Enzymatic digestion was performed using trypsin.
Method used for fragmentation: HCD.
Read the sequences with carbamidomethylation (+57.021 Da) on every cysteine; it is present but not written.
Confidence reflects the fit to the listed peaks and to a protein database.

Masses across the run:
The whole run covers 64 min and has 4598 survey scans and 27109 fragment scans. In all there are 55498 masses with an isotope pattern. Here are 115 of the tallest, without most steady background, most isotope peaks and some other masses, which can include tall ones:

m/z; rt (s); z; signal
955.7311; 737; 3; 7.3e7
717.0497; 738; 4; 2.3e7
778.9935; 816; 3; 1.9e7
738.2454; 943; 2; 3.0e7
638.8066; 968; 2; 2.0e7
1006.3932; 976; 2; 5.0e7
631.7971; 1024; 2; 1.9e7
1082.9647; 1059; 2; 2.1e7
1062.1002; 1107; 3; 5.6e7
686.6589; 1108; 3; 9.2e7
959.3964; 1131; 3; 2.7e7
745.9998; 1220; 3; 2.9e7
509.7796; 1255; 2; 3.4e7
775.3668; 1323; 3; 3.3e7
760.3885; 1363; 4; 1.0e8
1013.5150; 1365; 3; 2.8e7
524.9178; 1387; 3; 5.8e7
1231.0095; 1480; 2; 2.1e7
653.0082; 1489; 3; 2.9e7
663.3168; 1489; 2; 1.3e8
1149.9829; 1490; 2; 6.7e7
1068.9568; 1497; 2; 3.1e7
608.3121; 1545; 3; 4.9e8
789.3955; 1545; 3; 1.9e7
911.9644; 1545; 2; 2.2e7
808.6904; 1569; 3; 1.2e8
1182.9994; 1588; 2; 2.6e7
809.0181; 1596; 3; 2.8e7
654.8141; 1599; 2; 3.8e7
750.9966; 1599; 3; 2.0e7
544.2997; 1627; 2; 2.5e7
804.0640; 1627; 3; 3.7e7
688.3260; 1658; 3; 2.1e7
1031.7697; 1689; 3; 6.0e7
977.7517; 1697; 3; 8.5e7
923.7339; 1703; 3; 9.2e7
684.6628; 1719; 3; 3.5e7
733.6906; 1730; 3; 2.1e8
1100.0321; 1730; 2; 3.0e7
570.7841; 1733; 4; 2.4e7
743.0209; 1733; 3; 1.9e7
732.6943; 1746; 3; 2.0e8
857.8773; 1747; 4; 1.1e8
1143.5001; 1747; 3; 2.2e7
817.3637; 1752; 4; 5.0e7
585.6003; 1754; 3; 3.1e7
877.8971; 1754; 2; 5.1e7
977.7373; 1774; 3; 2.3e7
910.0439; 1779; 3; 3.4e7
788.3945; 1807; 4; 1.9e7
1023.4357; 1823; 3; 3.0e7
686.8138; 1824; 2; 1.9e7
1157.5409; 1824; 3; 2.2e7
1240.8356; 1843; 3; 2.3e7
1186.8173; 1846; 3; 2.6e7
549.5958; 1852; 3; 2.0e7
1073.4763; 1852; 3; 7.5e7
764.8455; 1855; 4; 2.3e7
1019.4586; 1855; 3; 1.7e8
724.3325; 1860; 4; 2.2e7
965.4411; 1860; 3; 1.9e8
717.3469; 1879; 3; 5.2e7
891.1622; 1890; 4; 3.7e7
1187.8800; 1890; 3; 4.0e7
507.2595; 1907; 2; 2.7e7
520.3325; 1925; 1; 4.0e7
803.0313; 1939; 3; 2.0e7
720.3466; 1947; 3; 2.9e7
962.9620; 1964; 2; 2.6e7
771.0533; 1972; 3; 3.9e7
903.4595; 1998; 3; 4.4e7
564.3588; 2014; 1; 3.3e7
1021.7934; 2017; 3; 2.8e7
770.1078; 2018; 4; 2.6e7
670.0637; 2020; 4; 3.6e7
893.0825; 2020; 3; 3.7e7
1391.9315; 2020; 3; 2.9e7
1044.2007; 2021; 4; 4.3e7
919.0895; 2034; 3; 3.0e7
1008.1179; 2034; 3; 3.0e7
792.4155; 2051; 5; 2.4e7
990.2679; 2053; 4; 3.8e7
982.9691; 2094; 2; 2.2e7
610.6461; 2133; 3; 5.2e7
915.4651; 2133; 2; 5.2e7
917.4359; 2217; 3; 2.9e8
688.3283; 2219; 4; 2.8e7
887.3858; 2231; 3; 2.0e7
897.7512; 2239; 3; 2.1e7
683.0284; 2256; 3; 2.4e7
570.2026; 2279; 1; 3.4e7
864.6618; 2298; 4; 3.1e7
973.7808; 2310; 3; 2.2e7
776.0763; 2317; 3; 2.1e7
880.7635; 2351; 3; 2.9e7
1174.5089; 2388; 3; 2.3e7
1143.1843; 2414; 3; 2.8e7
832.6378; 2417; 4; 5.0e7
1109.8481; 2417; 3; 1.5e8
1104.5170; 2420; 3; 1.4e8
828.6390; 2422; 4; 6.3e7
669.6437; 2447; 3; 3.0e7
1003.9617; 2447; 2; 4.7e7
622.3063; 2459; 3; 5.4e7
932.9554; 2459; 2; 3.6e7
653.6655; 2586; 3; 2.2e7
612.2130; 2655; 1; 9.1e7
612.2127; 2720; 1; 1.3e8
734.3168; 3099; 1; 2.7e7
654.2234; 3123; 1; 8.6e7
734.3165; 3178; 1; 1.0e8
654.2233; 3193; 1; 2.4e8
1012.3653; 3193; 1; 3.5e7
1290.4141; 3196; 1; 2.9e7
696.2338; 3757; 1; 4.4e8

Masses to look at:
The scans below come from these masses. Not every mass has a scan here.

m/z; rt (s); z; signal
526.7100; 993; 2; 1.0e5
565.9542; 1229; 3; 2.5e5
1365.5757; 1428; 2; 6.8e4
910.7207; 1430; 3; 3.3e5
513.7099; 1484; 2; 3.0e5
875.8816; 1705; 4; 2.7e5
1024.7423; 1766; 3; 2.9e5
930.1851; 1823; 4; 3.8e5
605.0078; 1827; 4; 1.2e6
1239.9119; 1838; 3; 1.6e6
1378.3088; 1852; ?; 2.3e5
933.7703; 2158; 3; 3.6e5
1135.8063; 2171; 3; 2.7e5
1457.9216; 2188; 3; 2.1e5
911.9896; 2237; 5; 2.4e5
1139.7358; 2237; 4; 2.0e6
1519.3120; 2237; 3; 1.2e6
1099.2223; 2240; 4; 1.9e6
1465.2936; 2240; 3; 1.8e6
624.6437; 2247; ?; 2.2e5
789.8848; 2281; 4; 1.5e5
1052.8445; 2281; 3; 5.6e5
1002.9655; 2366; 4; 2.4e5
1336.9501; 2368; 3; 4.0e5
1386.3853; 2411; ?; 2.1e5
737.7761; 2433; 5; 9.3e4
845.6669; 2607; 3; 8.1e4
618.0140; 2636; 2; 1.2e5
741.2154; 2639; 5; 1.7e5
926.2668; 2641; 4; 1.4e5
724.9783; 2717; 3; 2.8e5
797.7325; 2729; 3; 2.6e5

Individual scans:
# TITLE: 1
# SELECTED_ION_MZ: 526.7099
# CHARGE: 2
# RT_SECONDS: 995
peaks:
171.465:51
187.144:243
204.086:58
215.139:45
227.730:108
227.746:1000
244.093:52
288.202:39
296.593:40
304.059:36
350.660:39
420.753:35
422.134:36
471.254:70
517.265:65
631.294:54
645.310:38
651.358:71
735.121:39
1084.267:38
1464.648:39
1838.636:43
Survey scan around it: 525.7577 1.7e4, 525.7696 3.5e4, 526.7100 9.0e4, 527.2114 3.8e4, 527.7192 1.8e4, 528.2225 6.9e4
Top hit: TIQQCCEN
Assignment confidence: 70%
Lower-ranked matches: none found
Peak labels: 422.13 = y_3, 215.14 = b_2, 471.25 = b_4, 631.29 = b_5, 244.09 = y_2-H2O, 187.14 = a_2

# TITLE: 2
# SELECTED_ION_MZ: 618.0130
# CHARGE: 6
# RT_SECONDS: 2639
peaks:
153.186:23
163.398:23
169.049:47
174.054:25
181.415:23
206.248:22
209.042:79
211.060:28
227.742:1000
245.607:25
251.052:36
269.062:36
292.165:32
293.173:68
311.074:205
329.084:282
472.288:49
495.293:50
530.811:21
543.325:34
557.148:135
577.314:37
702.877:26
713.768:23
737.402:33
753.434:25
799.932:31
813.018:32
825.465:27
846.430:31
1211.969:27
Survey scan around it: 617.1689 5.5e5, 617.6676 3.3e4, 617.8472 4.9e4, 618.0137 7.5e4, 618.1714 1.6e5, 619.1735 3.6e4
Top hit: PVPPPPPPPLPPPPPPLGAPPPPPPPGPPISTDAPSLR picked at isotope +1
Assignment confidence: 60%
Lower-ranked matches: none found
Peak labels: 472.29 = y_4, 543.33 = y_5, 846.43 = y_8, 577.31 = y_11++, 702.88 = y_14++, 799.93 = y_16++

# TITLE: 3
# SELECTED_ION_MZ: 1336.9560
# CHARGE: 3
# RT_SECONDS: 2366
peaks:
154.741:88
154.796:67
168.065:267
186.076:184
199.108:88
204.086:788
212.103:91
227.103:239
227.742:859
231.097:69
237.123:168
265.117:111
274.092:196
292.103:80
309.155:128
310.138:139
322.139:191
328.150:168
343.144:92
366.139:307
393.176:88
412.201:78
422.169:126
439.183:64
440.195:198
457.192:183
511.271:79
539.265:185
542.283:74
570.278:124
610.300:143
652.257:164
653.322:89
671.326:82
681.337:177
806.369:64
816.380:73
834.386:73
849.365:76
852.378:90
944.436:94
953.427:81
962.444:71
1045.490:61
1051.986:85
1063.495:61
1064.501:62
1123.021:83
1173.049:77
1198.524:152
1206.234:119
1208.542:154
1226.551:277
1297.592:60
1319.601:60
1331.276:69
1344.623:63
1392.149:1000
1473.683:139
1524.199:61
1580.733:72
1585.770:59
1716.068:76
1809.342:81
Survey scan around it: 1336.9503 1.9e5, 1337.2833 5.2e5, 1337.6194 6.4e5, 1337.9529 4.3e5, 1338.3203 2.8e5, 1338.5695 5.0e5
Top hit: TYGAPETELTYPPNMVAAPLAEEEHVSSATSITECDK
Assignment confidence: 90%
Lower-ranked matches: none found
Peak labels: 422.17 = y_3, 652.26 = y_5, 852.38 = y_7, 953.43 = y_8, 1198.52 = y_11, 1297.59 = y_12, 1051.99 = y_19++, 1123.02 = y_21++, 1392.15 = y_26++, 1473.68 = y_27++, 1524.20 = y_28++, 1580.73 = y_29++, 265.12 = b_2, 322.14 = b_3, 393.18 = b_4, 849.37 = b_8, 962.44 = b_9, 1063.50 = b_10, 1226.55 = b_11, 944.44 = b_9-H2O, 1045.49 = b_10-H2O, 1208.54 = b_11-H2O, 237.12 = a_2, 1331.28 = p-NH3+++, 309.16 = internal-PPN, 310.14 = internal-PET-H2O, 328.15 = internal-PET, 343.14 = internal-PNM, 440.20 = internal-PPNM, 457.19 = internal-PETE, 539.27 = internal-PPNMV, 570.28 = internal-PETEL, 610.30 = internal-PPNMVA, 671.33 = internal-PETELT, 1064.50 = b_10 M+1

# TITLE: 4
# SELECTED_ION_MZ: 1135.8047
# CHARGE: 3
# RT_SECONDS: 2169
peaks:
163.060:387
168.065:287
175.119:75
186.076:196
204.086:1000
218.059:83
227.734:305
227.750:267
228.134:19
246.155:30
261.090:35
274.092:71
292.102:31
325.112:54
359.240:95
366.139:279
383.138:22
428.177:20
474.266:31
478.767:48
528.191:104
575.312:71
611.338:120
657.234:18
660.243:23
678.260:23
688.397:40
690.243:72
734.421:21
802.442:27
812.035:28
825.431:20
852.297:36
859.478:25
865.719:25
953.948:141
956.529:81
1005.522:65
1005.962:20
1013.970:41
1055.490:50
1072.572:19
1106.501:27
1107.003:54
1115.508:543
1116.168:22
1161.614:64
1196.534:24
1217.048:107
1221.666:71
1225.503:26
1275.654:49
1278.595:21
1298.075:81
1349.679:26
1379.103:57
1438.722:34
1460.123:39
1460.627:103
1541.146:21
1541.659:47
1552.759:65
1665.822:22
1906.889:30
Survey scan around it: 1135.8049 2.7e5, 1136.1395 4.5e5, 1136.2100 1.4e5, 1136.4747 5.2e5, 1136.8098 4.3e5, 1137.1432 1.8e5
Top hit: GCMESINYNGVNITDLAR plus an N-glycan near 1378 Da; its composition is open
Assignment confidence: 90%
Lower-ranked matches: none found
Peak labels: 175.12 = y_1, 246.16 = y_2, 359.24 = y_3, 474.27 = y_4, 575.31 = y_5, 688.40 = y_6, 802.44 = y_7, 1072.57 = y_10, 1349.68 = y_12, 218.06 = b_2, 678.26 = b_6, 1225.50 = b_11, 660.24 = b_6-H2O, 168.07 = HexNAc-2H2O oxonium, 186.08 = HexNAc-H2O oxonium, 204.09 = HexNAc oxonium, 366.14 = HexHexNAc oxonium, 528.19 = Hex2HexNAc oxonium, 865.72 = Y3+++, 1013.97 = Y0++, 1115.51 = Y1++, 1217.05 = Y2++, 1298.08 = Y3++, 1379.10 = Y4++, 1460.12 = Y5++, 228.13 = internal-IN, 261.09 = internal-ME, 1460.63 = Y5++ M+1

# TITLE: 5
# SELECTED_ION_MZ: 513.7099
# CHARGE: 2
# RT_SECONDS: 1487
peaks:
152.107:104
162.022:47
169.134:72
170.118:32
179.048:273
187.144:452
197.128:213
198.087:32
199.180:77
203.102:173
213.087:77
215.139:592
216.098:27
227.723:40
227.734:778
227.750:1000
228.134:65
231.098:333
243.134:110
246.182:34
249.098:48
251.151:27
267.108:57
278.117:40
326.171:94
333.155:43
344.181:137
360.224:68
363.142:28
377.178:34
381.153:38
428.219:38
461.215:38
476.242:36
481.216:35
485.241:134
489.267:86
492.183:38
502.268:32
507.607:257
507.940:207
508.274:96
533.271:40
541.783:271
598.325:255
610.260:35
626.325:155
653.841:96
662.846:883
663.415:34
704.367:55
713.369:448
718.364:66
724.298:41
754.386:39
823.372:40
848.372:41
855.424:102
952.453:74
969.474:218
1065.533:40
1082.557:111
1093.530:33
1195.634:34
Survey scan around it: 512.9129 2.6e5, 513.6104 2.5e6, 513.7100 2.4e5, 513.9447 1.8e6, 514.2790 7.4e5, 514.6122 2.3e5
Top hit: QGFQCQVC
Assignment confidence: 55%
Lower-ranked matches: none found
Peak labels: 179.05 = y_1, 278.12 = y_2, 333.16 = b_3, 461.22 = b_4, 848.37 = b_7

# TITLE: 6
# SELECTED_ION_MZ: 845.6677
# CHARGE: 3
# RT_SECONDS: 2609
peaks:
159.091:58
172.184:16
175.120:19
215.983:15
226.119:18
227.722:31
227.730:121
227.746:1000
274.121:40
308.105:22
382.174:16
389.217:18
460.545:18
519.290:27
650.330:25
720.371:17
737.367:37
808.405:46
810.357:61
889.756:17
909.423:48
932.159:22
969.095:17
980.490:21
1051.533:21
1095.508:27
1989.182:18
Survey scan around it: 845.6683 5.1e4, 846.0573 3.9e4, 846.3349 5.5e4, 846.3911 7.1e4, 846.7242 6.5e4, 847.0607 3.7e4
Top hit: MTCTGCMQYFCWVCMGSLSR
Assignment confidence: 90%
Lower-ranked matches: none found
Peak labels: 175.12 = y_1, 519.29 = y_5, 650.33 = y_6, 810.36 = y_7, 909.42 = y_8, 1095.51 = y_9, 159.09 = Imm-W

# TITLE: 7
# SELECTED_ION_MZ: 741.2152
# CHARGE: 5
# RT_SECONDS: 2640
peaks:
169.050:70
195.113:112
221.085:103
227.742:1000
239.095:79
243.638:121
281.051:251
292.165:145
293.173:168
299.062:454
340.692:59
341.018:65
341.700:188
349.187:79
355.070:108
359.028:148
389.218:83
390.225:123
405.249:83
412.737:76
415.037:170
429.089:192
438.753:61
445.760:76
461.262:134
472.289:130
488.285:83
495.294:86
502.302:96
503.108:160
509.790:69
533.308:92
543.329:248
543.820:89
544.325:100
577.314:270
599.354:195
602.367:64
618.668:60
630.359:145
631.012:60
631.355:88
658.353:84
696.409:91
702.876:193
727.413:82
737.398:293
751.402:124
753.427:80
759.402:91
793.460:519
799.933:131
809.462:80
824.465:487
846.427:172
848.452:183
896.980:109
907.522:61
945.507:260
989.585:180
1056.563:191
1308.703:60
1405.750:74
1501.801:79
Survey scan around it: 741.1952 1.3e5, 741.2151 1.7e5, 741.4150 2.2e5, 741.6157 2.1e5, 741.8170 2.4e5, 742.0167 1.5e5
Top hit: PVPPPPPPPLPPPPPPLGAPPPPPPPGPPISTDAPSLR
Assignment confidence: 90%
Lower-ranked matches: none found
Peak labels: 472.29 = y_4, 543.33 = y_5, 658.35 = y_6, 759.40 = y_7, 846.43 = y_8, 1056.56 = y_10, 577.31 = y_11++, 702.88 = y_14++, 1501.80 = y_15, 751.40 = y_15++, 799.93 = y_16++, 848.45 = y_17++, 896.98 = y_18++, 945.51 = y_19++, 1308.70 = y_27++, 488.29 = b_5, 989.59 = b_10, 292.17 = internal-PPP, 349.19 = internal-PPPG, 389.22 = internal-PPPP, 405.25 = internal-PPPL, 502.30 = internal-PPPPL, 533.31 = internal-PPPLGA, 599.35 = internal-PPPPPL

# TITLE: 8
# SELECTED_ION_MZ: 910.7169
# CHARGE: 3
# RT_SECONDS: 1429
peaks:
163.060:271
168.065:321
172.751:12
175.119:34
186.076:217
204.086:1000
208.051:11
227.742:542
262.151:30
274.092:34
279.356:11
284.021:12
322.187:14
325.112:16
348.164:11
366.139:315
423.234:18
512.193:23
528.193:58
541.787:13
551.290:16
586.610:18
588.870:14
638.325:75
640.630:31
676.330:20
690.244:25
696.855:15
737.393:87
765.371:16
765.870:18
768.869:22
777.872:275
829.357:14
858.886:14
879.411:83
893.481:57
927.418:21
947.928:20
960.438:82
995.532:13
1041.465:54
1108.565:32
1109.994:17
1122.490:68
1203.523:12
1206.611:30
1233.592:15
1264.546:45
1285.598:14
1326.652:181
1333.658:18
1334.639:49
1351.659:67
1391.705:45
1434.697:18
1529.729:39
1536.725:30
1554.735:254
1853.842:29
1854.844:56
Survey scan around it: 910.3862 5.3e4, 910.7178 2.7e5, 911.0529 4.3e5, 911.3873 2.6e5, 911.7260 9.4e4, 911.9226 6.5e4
Top hit: ENNTGVVSQTFR carrying about 1378 Da of N-glycan of unsettled composition
Assignment confidence: 90%
Lower-ranked matches: none found
Peak labels: 175.12 = y_1, 322.19 = y_2, 423.23 = y_3, 551.29 = y_4, 638.33 = y_5, 737.39 = y_6, 893.48 = y_8, 1108.57 = y_10, 168.07 = HexNAc-2H2O oxonium, 186.08 = HexNAc-H2O oxonium, 204.09 = HexNAc oxonium, 366.14 = HexHexNAc oxonium, 528.19 = Hex2HexNAc oxonium, 586.61 = Y2+++, 640.63 = Y3+++, 676.33 = Y0++, 777.87 = Y1++, 879.41 = Y2++, 960.44 = Y3++, 1041.47 = Y4++, 1122.49 = Y5++, 1351.66 = Y0, 1554.74 = Y1

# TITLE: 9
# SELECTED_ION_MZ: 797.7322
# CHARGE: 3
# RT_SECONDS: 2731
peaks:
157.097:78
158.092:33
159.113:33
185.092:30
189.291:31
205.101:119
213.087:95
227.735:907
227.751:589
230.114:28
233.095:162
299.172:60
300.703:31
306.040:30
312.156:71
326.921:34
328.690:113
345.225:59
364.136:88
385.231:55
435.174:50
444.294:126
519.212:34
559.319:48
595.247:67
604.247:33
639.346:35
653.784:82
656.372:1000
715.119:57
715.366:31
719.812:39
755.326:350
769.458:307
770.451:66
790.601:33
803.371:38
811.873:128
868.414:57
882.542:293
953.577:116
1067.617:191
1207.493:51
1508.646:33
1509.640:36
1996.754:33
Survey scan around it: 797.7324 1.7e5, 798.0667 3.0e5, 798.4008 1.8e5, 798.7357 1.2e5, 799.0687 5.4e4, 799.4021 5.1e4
Top hit: TMMACGGSIQTSVNALIPDVLGR
Assignment confidence: 99%
Lower-ranked matches: none found
Peak labels: 345.23 = y_3, 444.29 = y_4, 559.32 = y_5, 656.37 = y_6, 328.69 = y_6++, 769.46 = y_7, 385.23 = y_7++, 882.54 = y_8, 953.58 = y_9, 1067.62 = y_10, 233.10 = b_2, 364.14 = b_3, 435.17 = b_4, 1509.64 = b_15, 158.09 = y_1-NH3, 639.35 = y_6-NH3, 1207.49 = b_12-H2O, 205.10 = a_2, 185.09 = internal-PD-CO, 213.09 = internal-PD, 230.11 = internal-QT, 299.17 = internal-NAL, 312.16 = internal-PDV

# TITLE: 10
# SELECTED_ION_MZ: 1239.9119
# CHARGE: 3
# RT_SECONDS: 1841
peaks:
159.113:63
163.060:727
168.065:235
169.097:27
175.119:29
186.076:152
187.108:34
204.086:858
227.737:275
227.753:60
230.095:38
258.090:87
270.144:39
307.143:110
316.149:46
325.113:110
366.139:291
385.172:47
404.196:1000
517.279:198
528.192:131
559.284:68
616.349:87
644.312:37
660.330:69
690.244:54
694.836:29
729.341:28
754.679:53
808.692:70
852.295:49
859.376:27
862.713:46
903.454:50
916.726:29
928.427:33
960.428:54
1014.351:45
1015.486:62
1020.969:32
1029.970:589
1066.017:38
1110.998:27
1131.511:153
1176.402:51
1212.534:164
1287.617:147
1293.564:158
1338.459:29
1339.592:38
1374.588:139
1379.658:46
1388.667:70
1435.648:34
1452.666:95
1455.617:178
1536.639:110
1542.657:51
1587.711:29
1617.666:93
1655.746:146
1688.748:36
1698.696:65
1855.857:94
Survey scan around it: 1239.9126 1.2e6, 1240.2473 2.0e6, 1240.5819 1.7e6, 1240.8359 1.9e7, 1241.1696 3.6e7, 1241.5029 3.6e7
Top hit: SATPATDGSATPATDGSVTPATDGSITPATDGSVTPATDR
Assignment confidence: 90%
Lower-ranked matches: none found
Peak labels: 175.12 = y_1, 559.28 = y_5, 660.33 = y_6, 903.45 = y_9, 1287.62 = y_13, 644.31 = y_13++, 1388.67 = y_14, 694.84 = y_14++, 1015.49 = y_21++, 1066.02 = y_22++, 1379.66 = y_29++, 859.38 = b_10, 960.43 = b_11, 1587.71 = b_18, 1688.75 = b_19

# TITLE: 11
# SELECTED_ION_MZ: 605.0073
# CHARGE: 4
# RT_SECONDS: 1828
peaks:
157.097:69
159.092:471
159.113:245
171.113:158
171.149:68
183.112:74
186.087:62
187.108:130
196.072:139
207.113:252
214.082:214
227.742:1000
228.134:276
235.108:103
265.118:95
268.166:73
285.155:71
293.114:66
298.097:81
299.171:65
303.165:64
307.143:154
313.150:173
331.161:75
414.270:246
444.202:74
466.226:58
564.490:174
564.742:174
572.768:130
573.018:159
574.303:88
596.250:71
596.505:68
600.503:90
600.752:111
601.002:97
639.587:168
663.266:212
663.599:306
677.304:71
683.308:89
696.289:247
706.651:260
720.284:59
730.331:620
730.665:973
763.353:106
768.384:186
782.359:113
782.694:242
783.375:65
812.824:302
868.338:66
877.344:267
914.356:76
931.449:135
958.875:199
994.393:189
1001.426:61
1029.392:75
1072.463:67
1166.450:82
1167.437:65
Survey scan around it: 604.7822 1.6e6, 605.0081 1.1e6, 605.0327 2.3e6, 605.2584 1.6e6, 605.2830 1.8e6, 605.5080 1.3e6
Top hit: GSSVVAYEGQSWHDYCFHCK
Assignment confidence: 99%
Lower-ranked matches: none found
Peak labels: 307.14 = y_2, 444.20 = y_3, 914.36 = y_6, 1029.39 = y_7, 1166.45 = y_8, 720.28 = y_10++, 812.82 = y_12++, 877.34 = y_13++, 958.88 = y_14++, 639.59 = y_14+++, 994.39 = y_15++, 663.27 = y_15+++, 696.29 = y_16+++, 331.16 = b_4, 868.34 = y_13-H2O++, 214.08 = b_3-H2O, 313.15 = b_4-H2O, 303.17 = a_4, 600.50 = p-H2O++++, 600.75 = p-NH3++++, 159.09 = Imm-W, 601.00 = p-NH3++++ M+1, 663.60 = y_15+++ M+1

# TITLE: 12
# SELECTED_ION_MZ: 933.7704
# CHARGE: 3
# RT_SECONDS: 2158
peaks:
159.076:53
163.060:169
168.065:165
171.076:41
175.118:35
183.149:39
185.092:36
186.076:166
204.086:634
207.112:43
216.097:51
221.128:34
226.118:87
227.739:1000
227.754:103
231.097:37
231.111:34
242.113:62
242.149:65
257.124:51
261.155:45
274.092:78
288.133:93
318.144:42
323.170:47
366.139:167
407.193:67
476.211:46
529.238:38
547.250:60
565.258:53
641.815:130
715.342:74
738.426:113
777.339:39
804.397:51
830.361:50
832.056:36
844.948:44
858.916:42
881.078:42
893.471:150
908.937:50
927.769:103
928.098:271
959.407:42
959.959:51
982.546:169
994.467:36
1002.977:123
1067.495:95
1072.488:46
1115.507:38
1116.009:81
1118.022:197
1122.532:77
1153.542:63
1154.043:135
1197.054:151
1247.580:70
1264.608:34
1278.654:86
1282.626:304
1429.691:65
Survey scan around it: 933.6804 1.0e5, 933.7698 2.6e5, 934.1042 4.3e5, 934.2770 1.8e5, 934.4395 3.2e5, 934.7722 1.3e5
Top hit: ASFTSATESTTANTFPLLEDHTSENK
Assignment confidence: 99%
Lower-ranked matches: none found
Peak labels: 261.16 = y_2, 715.34 = y_6, 830.36 = y_7, 959.41 = y_8, 1072.49 = y_9, 1282.63 = y_11, 641.82 = y_11++, 1429.69 = y_12, 908.94 = y_16++, 1002.98 = y_18++, 1067.50 = y_19++, 1118.02 = y_20++, 1153.54 = y_21++, 1197.05 = y_22++, 1247.58 = y_23++, 832.06 = y_23+++, 881.08 = y_24+++, 159.08 = b_2, 407.19 = b_4, 565.26 = b_6, 1264.61 = y_11-H2O, 994.47 = y_18-NH3++, 288.13 = b_3-H2O, 476.21 = b_5-H2O, 547.25 = b_6-H2O, 777.34 = b_8-H2O, 927.77 = p-H2O+++, 928.10 = p-NH3+++, 1154.04 = y_21++ M+1

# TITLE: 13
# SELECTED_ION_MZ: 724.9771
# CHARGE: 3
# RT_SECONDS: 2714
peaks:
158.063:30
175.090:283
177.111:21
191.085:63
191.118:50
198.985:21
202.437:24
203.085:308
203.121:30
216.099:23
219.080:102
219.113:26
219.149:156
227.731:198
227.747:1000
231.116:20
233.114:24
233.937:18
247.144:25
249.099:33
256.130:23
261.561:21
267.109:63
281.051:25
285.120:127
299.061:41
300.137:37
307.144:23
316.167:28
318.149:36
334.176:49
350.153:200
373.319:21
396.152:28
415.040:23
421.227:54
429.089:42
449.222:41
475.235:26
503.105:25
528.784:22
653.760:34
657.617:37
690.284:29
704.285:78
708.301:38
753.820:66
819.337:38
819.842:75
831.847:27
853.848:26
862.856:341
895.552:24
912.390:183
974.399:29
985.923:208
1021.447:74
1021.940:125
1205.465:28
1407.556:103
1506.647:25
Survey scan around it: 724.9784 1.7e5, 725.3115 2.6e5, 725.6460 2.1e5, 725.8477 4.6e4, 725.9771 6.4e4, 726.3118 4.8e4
Top hit: MAFVAM[+15.9949]VTTACHEFFEHE
Assignment confidence: 99%
Lower-ranked matches: none found
Peak labels: 285.12 = y_2, 708.30 = y_5, 974.40 = y_7, 1205.47 = y_9, 653.76 = y_10++, 1407.56 = y_11, 704.29 = y_11++, 753.82 = y_12++, 862.86 = y_14++, 912.39 = y_15++, 985.92 = y_16++, 657.62 = y_16+++, 1021.45 = y_17++, 203.09 = b_2, 350.15 = b_3, 449.22 = b_4, 267.11 = y_2-H2O, 396.15 = y_3-H2O, 690.28 = y_5-H2O, 819.34 = y_6-H2O, 853.85 = y_14-H2O++, 175.09 = a_2, 421.23 = a_4, 191.09 = internal-AM[+15.9949]-CO, 191.12 = internal-AF-CO, 219.08 = internal-AM[+15.9949], 219.11 = internal-AF, 219.15 = internal-FV-CO, 247.14 = internal-FV, 318.15 = internal-VAM[+15.9949], 1021.94 = y_17++ M+1

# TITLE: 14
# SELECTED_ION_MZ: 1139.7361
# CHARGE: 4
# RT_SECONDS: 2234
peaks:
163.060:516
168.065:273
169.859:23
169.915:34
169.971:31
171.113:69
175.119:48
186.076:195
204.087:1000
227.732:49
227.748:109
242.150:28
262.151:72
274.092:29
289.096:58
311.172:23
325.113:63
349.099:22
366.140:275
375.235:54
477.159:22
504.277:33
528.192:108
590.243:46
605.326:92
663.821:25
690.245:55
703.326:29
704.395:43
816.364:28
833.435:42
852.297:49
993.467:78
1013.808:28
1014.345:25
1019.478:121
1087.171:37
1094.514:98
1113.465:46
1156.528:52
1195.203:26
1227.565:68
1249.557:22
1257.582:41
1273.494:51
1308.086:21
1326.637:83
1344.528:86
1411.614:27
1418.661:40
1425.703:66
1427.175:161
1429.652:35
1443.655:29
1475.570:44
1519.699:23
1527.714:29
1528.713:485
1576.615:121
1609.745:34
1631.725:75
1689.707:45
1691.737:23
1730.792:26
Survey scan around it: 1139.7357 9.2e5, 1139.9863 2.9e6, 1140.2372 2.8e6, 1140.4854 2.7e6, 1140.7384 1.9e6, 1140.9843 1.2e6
Top hit: GIASLTMDTHEAVVGN[+1702.5813]YTCEVTELSR
Assignment confidence: 90%
Lower-ranked matches: none found
Peak labels: 175.12 = y_1, 262.15 = y_2, 375.24 = y_3, 504.28 = y_4, 605.33 = y_5, 704.40 = y_6, 833.44 = y_7, 993.47 = y_8, 1094.51 = y_9, 1257.58 = y_10, 1527.71 = y_13, 171.11 = b_2, 242.15 = b_3, 1156.53 = b_11, 1227.57 = b_12, 1326.64 = b_13, 663.82 = b_13++, 1425.70 = b_14, 1411.61 = y_12-NH3, 1609.75 = y_14-NH3, 311.17 = b_4-H2O, 168.07 = HexNAc-2H2O oxonium, 186.08 = HexNAc-H2O oxonium, 204.09 = HexNAc oxonium, 366.14 = HexHexNAc oxonium, 528.19 = Hex2HexNAc oxonium, 1019.48 = Y1+++, 1087.17 = Y2+++, 1195.20 = Y4+++, 1427.18 = Y0++, 1528.71 = Y1++

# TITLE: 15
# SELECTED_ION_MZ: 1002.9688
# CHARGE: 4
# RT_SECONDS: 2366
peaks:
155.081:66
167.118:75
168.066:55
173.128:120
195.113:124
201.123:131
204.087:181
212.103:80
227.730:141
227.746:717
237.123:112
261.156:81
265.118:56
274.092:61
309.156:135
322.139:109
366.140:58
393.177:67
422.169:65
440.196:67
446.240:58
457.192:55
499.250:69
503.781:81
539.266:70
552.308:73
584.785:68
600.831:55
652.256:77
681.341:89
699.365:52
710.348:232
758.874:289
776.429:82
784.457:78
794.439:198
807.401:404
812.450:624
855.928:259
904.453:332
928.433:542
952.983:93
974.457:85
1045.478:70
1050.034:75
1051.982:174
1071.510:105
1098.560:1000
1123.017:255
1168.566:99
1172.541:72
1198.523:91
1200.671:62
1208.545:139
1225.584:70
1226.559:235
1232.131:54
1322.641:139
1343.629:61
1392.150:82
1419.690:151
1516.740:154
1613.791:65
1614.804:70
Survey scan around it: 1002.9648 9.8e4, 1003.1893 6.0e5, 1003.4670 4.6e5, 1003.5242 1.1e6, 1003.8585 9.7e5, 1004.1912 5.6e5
The same neutral mass as scan 3, in a different charge state and at about the same time. Recurring here: scan 3's b_4, b_11, y_3, y_5, y_11, y_19++, y_21++ and y_26++.
Top hit: TYGAPETELTYPPNMVAAPLAEEEHVSSATSITECDK
Assignment confidence: 90%
Lower-ranked matches: none found
Peak labels: 422.17 = y_3, 652.26 = y_5, 1198.52 = y_11, 1051.98 = y_19++, 1123.02 = y_21++, 1172.54 = y_22++, 1343.63 = y_25++, 1392.15 = y_26++, 928.43 = y_26+++, 265.12 = b_2, 322.14 = b_3, 393.18 = b_4, 1226.56 = b_11, 1045.48 = b_10-H2O, 1208.55 = b_11-H2O, 237.12 = a_2, 309.16 = internal-PPN, 440.20 = internal-PPNM, 457.19 = internal-PETE, 539.27 = internal-PPNMV

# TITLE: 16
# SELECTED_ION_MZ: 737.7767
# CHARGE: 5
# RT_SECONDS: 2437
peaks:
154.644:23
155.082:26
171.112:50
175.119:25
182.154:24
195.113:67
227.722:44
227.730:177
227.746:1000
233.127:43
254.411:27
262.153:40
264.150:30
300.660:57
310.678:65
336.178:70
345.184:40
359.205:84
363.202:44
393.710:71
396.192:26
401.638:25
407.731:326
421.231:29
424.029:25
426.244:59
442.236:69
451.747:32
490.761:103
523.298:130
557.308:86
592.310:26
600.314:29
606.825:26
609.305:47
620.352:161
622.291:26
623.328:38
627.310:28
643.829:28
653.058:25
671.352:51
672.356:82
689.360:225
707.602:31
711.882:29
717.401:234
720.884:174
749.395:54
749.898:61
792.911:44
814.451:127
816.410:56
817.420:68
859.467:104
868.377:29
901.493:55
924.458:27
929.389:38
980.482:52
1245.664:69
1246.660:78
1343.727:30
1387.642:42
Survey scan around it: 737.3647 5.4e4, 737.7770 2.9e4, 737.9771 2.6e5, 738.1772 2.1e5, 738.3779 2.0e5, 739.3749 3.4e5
Top hit: GIPPPPQTAPPPPPAPYYFDSGPPPTFSPPPPPPGR
Assignment confidence: 90%
Lower-ranked matches: none found
Peak labels: 175.12 = y_1, 426.24 = y_4, 523.30 = y_5, 262.15 = y_5++, 620.35 = y_6, 310.68 = y_6++, 717.40 = y_7, 359.21 = y_7++, 814.45 = y_8, 407.73 = y_8++, 901.49 = y_9, 1246.66 = y_12, 672.36 = y_13++, 720.88 = y_14++, 749.40 = y_15++, 792.91 = y_16++, 171.11 = b_2, 859.47 = b_9, 711.88 = y_14-H2O++, 363.20 = internal-APPP, 557.31 = internal-PPPPPA, 592.31 = internal-PPPQTA, 627.31 = internal-PPPTFS, 749.90 = y_15++ M+1

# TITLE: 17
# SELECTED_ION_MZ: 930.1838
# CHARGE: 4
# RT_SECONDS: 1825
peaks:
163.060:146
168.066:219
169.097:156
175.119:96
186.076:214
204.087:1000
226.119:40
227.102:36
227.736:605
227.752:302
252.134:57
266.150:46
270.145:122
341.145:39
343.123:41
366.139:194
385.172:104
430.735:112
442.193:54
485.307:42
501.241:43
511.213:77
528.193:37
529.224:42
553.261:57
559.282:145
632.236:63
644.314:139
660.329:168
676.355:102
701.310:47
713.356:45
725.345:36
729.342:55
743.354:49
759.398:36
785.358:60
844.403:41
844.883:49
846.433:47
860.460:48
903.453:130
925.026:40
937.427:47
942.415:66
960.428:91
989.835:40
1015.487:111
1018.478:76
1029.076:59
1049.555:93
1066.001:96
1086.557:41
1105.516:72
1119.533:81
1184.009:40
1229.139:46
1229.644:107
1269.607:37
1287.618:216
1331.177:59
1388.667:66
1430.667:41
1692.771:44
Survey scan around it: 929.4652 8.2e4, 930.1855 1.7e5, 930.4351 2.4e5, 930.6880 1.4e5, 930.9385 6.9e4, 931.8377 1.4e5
The same neutral mass as scan 10, at another charge and at about the same time. Recurring here: that scan's y_5, y_6, y_9, y_13, y_13++, y_14, y_21++ and y_22++.
Top hit: SATPATDGSATPATDGSVTPATDGSITPATDGSVTPATDR
Assignment confidence: 90%
Lower-ranked matches: none found
Peak labels: 175.12 = y_1, 559.28 = y_5, 660.33 = y_6, 759.40 = y_7, 846.43 = y_8, 903.45 = y_9, 1018.48 = y_10, 1119.53 = y_11, 1287.62 = y_13, 644.31 = y_13++, 1388.67 = y_14, 1015.49 = y_21++, 1066.00 = y_22++, 701.31 = b_8, 960.43 = b_11, 1269.61 = y_13-H2O, 942.42 = b_11-H2O, 252.13 = internal-ATP-H2O, 270.15 = internal-ATP, 385.17 = internal-PATD, 442.19 = internal-PATDG, 529.22 = internal-PATDGS

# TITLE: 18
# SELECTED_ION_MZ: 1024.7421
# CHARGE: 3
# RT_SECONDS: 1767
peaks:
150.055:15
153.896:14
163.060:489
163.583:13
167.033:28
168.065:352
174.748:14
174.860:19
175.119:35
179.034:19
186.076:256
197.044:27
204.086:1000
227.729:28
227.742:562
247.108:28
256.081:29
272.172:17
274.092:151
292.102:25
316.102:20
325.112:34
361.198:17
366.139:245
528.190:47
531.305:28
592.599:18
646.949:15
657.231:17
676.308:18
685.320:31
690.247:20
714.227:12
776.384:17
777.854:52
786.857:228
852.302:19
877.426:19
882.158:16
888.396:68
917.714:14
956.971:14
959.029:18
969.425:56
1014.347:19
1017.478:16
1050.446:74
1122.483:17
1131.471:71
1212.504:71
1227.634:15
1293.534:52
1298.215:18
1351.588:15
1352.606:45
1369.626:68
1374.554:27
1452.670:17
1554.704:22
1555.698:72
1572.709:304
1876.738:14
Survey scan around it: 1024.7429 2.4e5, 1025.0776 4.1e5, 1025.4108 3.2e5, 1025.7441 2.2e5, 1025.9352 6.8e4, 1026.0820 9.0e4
Top hit: QYNSTNMGLWR, glycosylated (about 1703 Da of glycan, composition uncertain)
Assignment confidence: 90%
Lower-ranked matches: none found
Peak labels: 175.12 = y_1, 361.20 = y_2, 531.31 = y_4, 776.38 = y_6, 877.43 = y_7, 168.07 = HexNAc-2H2O oxonium, 186.08 = HexNAc-H2O oxonium, 204.09 = HexNAc oxonium, 366.14 = HexHexNAc oxonium, 528.19 = Hex2HexNAc oxonium, 592.60 = Y2+++, 685.32 = Y0++, 786.86 = Y1++, 888.40 = Y2++, 969.43 = Y3++, 1050.45 = Y4++, 1131.47 = Y5++, 1369.63 = Y0, 1572.71 = Y1

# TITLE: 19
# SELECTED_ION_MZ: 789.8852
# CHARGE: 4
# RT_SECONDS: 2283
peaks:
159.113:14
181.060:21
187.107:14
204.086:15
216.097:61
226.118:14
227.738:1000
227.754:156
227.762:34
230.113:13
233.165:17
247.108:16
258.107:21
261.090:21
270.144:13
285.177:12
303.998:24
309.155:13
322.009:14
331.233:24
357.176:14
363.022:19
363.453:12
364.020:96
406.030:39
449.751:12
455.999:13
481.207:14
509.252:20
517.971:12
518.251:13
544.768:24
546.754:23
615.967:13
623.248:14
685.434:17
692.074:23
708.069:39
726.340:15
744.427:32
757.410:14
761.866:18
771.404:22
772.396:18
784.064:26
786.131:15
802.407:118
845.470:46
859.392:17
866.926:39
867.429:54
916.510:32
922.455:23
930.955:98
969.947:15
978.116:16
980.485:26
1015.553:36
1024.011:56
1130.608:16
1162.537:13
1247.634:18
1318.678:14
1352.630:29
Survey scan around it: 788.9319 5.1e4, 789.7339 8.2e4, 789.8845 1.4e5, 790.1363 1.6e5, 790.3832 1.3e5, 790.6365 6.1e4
Top hit: SQMEFSISSLSVQEPSTATMTNDTRPLAK
Assignment confidence: 90%
Lower-ranked matches: none found
Peak labels: 331.23 = y_3, 685.43 = y_6, 1015.55 = y_9, 1247.63 = y_11, 1318.68 = y_12, 802.41 = y_15++, 866.93 = y_16++, 930.96 = y_17++, 980.49 = y_18++, 1024.01 = y_19++, 216.10 = b_2, 623.25 = b_5, 922.46 = y_17-NH3++, 867.43 = y_16++ M+1
Likely also present: IGQGASGTVYTAMDVATGQEVAIK/3 at m/z 789.73, with 744.43 = y_7, 845.47 = y_8, 916.51 = y_9, 1130.61 = y_11

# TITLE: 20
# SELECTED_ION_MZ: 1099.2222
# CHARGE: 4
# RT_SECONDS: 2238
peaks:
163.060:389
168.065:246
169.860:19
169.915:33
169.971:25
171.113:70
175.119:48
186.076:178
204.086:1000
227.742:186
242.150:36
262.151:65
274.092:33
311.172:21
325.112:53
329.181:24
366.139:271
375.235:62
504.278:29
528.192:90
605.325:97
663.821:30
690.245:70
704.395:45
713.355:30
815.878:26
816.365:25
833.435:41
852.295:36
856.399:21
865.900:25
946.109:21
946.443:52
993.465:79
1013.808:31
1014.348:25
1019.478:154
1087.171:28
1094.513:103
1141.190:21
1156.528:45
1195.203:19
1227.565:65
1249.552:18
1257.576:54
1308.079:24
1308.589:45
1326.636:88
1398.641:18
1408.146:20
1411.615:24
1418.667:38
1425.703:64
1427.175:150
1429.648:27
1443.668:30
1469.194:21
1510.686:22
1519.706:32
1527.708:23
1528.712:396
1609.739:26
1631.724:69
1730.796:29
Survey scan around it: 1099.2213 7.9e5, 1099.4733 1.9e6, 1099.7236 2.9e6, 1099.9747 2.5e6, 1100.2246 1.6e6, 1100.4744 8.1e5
Top hit: GIASLTMDTHEAVVGN[+1540.5285]YTCEVTELSR
Assignment confidence: 90%
Lower-ranked matches: none found
Peak labels: 175.12 = y_1, 262.15 = y_2, 375.24 = y_3, 504.28 = y_4, 605.33 = y_5, 704.40 = y_6, 833.44 = y_7, 993.47 = y_8, 1094.51 = y_9, 1257.58 = y_10, 1527.71 = y_13, 171.11 = b_2, 242.15 = b_3, 329.18 = b_4, 1156.53 = b_11, 1227.57 = b_12, 1326.64 = b_13, 663.82 = b_13++, 1425.70 = b_14, 713.36 = b_14++, 1411.62 = y_12-NH3, 1510.69 = y_13-NH3, 1609.74 = y_14-NH3, 311.17 = b_4-H2O, 168.07 = HexNAc-2H2O oxonium, 186.08 = HexNAc-H2O oxonium, 204.09 = HexNAc oxonium, 366.14 = HexHexNAc oxonium, 528.19 = Hex2HexNAc oxonium, 1019.48 = Y1+++, 1087.17 = Y2+++, 1141.19 = Y3+++, 1195.20 = Y4+++, 1427.18 = Y0++, 1528.71 = Y1++

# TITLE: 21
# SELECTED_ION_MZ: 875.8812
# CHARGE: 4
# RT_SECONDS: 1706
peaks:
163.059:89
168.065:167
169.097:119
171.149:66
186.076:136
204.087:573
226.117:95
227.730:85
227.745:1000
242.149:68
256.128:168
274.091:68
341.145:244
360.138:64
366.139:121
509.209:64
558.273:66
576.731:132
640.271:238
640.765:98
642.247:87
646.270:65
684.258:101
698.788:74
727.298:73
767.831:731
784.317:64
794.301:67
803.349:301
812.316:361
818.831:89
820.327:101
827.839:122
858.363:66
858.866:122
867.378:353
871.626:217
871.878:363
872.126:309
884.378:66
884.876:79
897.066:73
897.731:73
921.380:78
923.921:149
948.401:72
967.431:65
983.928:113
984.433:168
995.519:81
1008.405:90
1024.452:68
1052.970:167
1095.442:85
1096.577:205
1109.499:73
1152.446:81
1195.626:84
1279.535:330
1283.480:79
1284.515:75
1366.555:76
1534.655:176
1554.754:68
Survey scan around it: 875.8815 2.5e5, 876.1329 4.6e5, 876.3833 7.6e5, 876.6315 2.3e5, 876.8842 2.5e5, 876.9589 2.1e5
Top hit: AN[+0.9840]GHSTDQPQDMLGNSLQAPASPSSSTSSHCSSR
Assignment confidence: 90%
Lower-ranked matches: none found
Peak labels: 509.21 = y_4, 646.27 = y_5, 820.33 = y_7, 921.38 = y_8, 1008.41 = y_9, 1095.44 = y_10, 1279.54 = y_12, 640.27 = y_12++, 1366.56 = y_13, 1534.66 = y_15, 767.83 = y_15++, 803.35 = y_16++, 867.38 = y_17++, 923.92 = y_18++, 967.43 = y_19++, 1024.45 = y_20++, 1052.97 = y_21++, 1109.50 = y_22++, 897.07 = y_26+++, 684.26 = b_7, 812.32 = b_8, 1152.45 = b_11, 576.73 = b_11++, 1283.48 = b_12, 642.25 = b_12++, 698.79 = b_13++, 727.30 = b_14++, 784.32 = b_15++, 827.84 = b_16++, 884.38 = b_17++, 948.40 = b_18++, 983.93 = b_19++, 858.36 = y_17-H2O++, 858.87 = y_17-NH3++, 794.30 = b_8-H2O, 818.83 = b_16-H2O++, 871.63 = p-NH3++++, 169.10 = internal-AP, 226.12 = internal-QP, 242.15 = internal-LQ, 256.13 = internal-PAS, 341.15 = internal-DQP, 871.88 = p-NH3++++ M+1, 872.13 = p-NH3++++ M+2, 884.88 = b_17++ M+1, 984.43 = b_19++ M+1

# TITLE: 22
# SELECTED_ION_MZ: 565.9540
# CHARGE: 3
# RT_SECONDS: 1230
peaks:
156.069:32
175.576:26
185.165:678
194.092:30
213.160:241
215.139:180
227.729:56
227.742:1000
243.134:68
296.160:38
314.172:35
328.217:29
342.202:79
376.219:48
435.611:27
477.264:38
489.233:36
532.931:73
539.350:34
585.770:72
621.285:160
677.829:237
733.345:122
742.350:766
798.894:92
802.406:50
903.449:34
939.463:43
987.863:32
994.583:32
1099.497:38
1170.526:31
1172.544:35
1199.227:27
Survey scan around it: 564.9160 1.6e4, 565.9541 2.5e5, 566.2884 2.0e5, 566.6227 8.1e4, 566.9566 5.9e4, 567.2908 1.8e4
Top hit: VIEIAACHSTHTSAAK
Assignment confidence: 99%
Lower-ranked matches: none found
Peak labels: 376.22 = y_4, 477.26 = y_5, 802.41 = y_8, 939.46 = y_9, 1099.50 = y_10, 1170.53 = y_11, 585.77 = y_11++, 621.29 = y_12++, 677.83 = y_13++, 742.35 = y_14++, 798.89 = y_15++, 532.93 = y_15+++, 213.16 = b_2, 342.20 = b_3, 733.35 = y_14-H2O++, 185.17 = a_2, 215.14 = internal-IE-CO, 243.13 = internal-IE, 296.16 = internal-EIA-H2O, 314.17 = internal-EIA

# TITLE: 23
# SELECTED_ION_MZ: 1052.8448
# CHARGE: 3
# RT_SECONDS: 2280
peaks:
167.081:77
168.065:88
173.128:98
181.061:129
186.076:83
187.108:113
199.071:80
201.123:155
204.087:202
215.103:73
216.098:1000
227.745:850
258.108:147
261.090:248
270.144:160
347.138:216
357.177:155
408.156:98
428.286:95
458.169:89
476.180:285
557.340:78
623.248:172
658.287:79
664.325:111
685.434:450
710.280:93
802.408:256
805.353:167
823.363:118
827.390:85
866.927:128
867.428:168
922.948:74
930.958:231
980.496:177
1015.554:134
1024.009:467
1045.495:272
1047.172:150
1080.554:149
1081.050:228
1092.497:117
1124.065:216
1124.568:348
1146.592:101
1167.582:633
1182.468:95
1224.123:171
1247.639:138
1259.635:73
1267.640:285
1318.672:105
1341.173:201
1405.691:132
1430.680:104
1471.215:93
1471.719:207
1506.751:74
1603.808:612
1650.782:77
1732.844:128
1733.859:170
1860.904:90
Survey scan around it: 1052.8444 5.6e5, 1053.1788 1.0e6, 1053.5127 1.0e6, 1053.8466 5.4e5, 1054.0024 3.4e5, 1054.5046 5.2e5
The same neutral mass as scan 19, in a different charge state and at about the same time. The peaks in common include scan 19's y_9, y_11, y_12, y_15++, y_16++, y_17++, y_18++ and y_19++.
Top hit: SQMEFSISSLSVQEPSTATMTNDTRPLAK
Assignment confidence: 99%
Lower-ranked matches: none found
Peak labels: 428.29 = y_4, 685.43 = y_6, 1015.55 = y_9, 1146.59 = y_10, 1247.64 = y_11, 1318.67 = y_12, 1506.75 = y_14, 1603.81 = y_15, 802.41 = y_15++, 1732.84 = y_16, 866.93 = y_16++, 1860.90 = y_17, 930.96 = y_17++, 980.50 = y_18++, 1024.01 = y_19++, 1080.55 = y_20++, 1124.07 = y_21++, 1167.58 = y_22++, 1224.12 = y_23++, 1267.64 = y_24++, 1341.17 = y_25++, 1405.69 = y_26++, 1471.22 = y_27++, 216.10 = b_2, 347.14 = b_3, 476.18 = b_4, 623.25 = b_5, 710.28 = b_6, 823.36 = b_7, 201.12 = y_2-NH3, 199.07 = b_2-NH3, 458.17 = b_4-H2O, 805.35 = b_7-H2O, 1092.50 = b_10-H2O, 1047.17 = p-NH3+++, 187.11 = internal-SV, 258.11 = internal-QE, 261.09 = internal-ME, 357.18 = internal-VQE, 408.16 = internal-MEF, 867.43 = y_16++ M+1, 1081.05 = y_20++ M+1, 1124.57 = y_21++ M+1, 1471.72 = y_27++ M+1, 1733.86 = y_16 M+1

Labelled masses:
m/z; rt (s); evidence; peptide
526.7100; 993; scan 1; TIQQCCEN (uncertain)
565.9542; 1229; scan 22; VIEIAACHSTHTSAAK
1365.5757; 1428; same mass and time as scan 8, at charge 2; ENNTGVVSQTFR, glycosylated (about 1378 Da of glycan, composition uncertain)
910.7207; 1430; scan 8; ENNTGVVSQTFR plus an N-glycan near 1378 Da; its composition is open
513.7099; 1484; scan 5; QGFQCQVC (uncertain)
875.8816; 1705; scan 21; AN[+0.9840]GHSTDQPQDMLGNSLQAPASPSSSTSSHCSSR
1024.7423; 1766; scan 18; QYNSTNMGLWR, glycosylated (about 1703 Da of glycan, composition uncertain)
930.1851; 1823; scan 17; SATPATDGSATPATDGSVTPATDGSITPATDGSVTPATDR
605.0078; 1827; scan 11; GSSVVAYEGQSWHDYCFHCK
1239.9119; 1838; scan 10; SATPATDGSATPATDGSVTPATDGSITPATDGSVTPATDR
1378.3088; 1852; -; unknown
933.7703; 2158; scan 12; ASFTSATESTTANTFPLLEDHTSENK
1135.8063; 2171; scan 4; GCMESINYNGVNITDLAR carrying about 1378 Da of N-glycan of unsettled composition
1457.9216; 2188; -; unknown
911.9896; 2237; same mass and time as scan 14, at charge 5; GIASLTMDTHEAVVGN[+1702.5813]YTCEVTELSR
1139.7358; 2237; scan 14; GIASLTMDTHEAVVGN[+1702.5813]YTCEVTELSR
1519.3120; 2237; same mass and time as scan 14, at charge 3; GIASLTMDTHEAVVGN[+1702.5813]YTCEVTELSR
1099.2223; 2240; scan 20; GIASLTMDTHEAVVGN[+1540.5285]YTCEVTELSR
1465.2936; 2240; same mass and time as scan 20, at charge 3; GIASLTMDTHEAVVGN[+1540.5285]YTCEVTELSR
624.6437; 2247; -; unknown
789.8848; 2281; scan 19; SQMEFSISSLSVQEPSTATMTNDTRPLAK
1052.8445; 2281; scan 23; SQMEFSISSLSVQEPSTATMTNDTRPLAK
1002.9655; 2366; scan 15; TYGAPETELTYPPNMVAAPLAEEEHVSSATSITECDK
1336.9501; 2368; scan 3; TYGAPETELTYPPNMVAAPLAEEEHVSSATSITECDK
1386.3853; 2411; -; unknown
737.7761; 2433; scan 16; GIPPPPQTAPPPPPAPYYFDSGPPPTFSPPPPPPGR
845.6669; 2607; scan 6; MTCTGCMQYFCWVCMGSLSR
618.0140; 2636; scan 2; PVPPPPPPPLPPPPPPLGAPPPPPPPGPPISTDAPSLR picked at isotope +1 (uncertain)
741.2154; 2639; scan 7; PVPPPPPPPLPPPPPPLGAPPPPPPPGPPISTDAPSLR
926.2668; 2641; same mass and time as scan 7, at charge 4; PVPPPPPPPLPPPPPPLGAPPPPPPPGPPISTDAPSLR
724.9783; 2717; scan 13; MAFVAM[+15.9949]VTTACHEFFEHE
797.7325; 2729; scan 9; TMMACGGSIQTSVNALIPDVLGR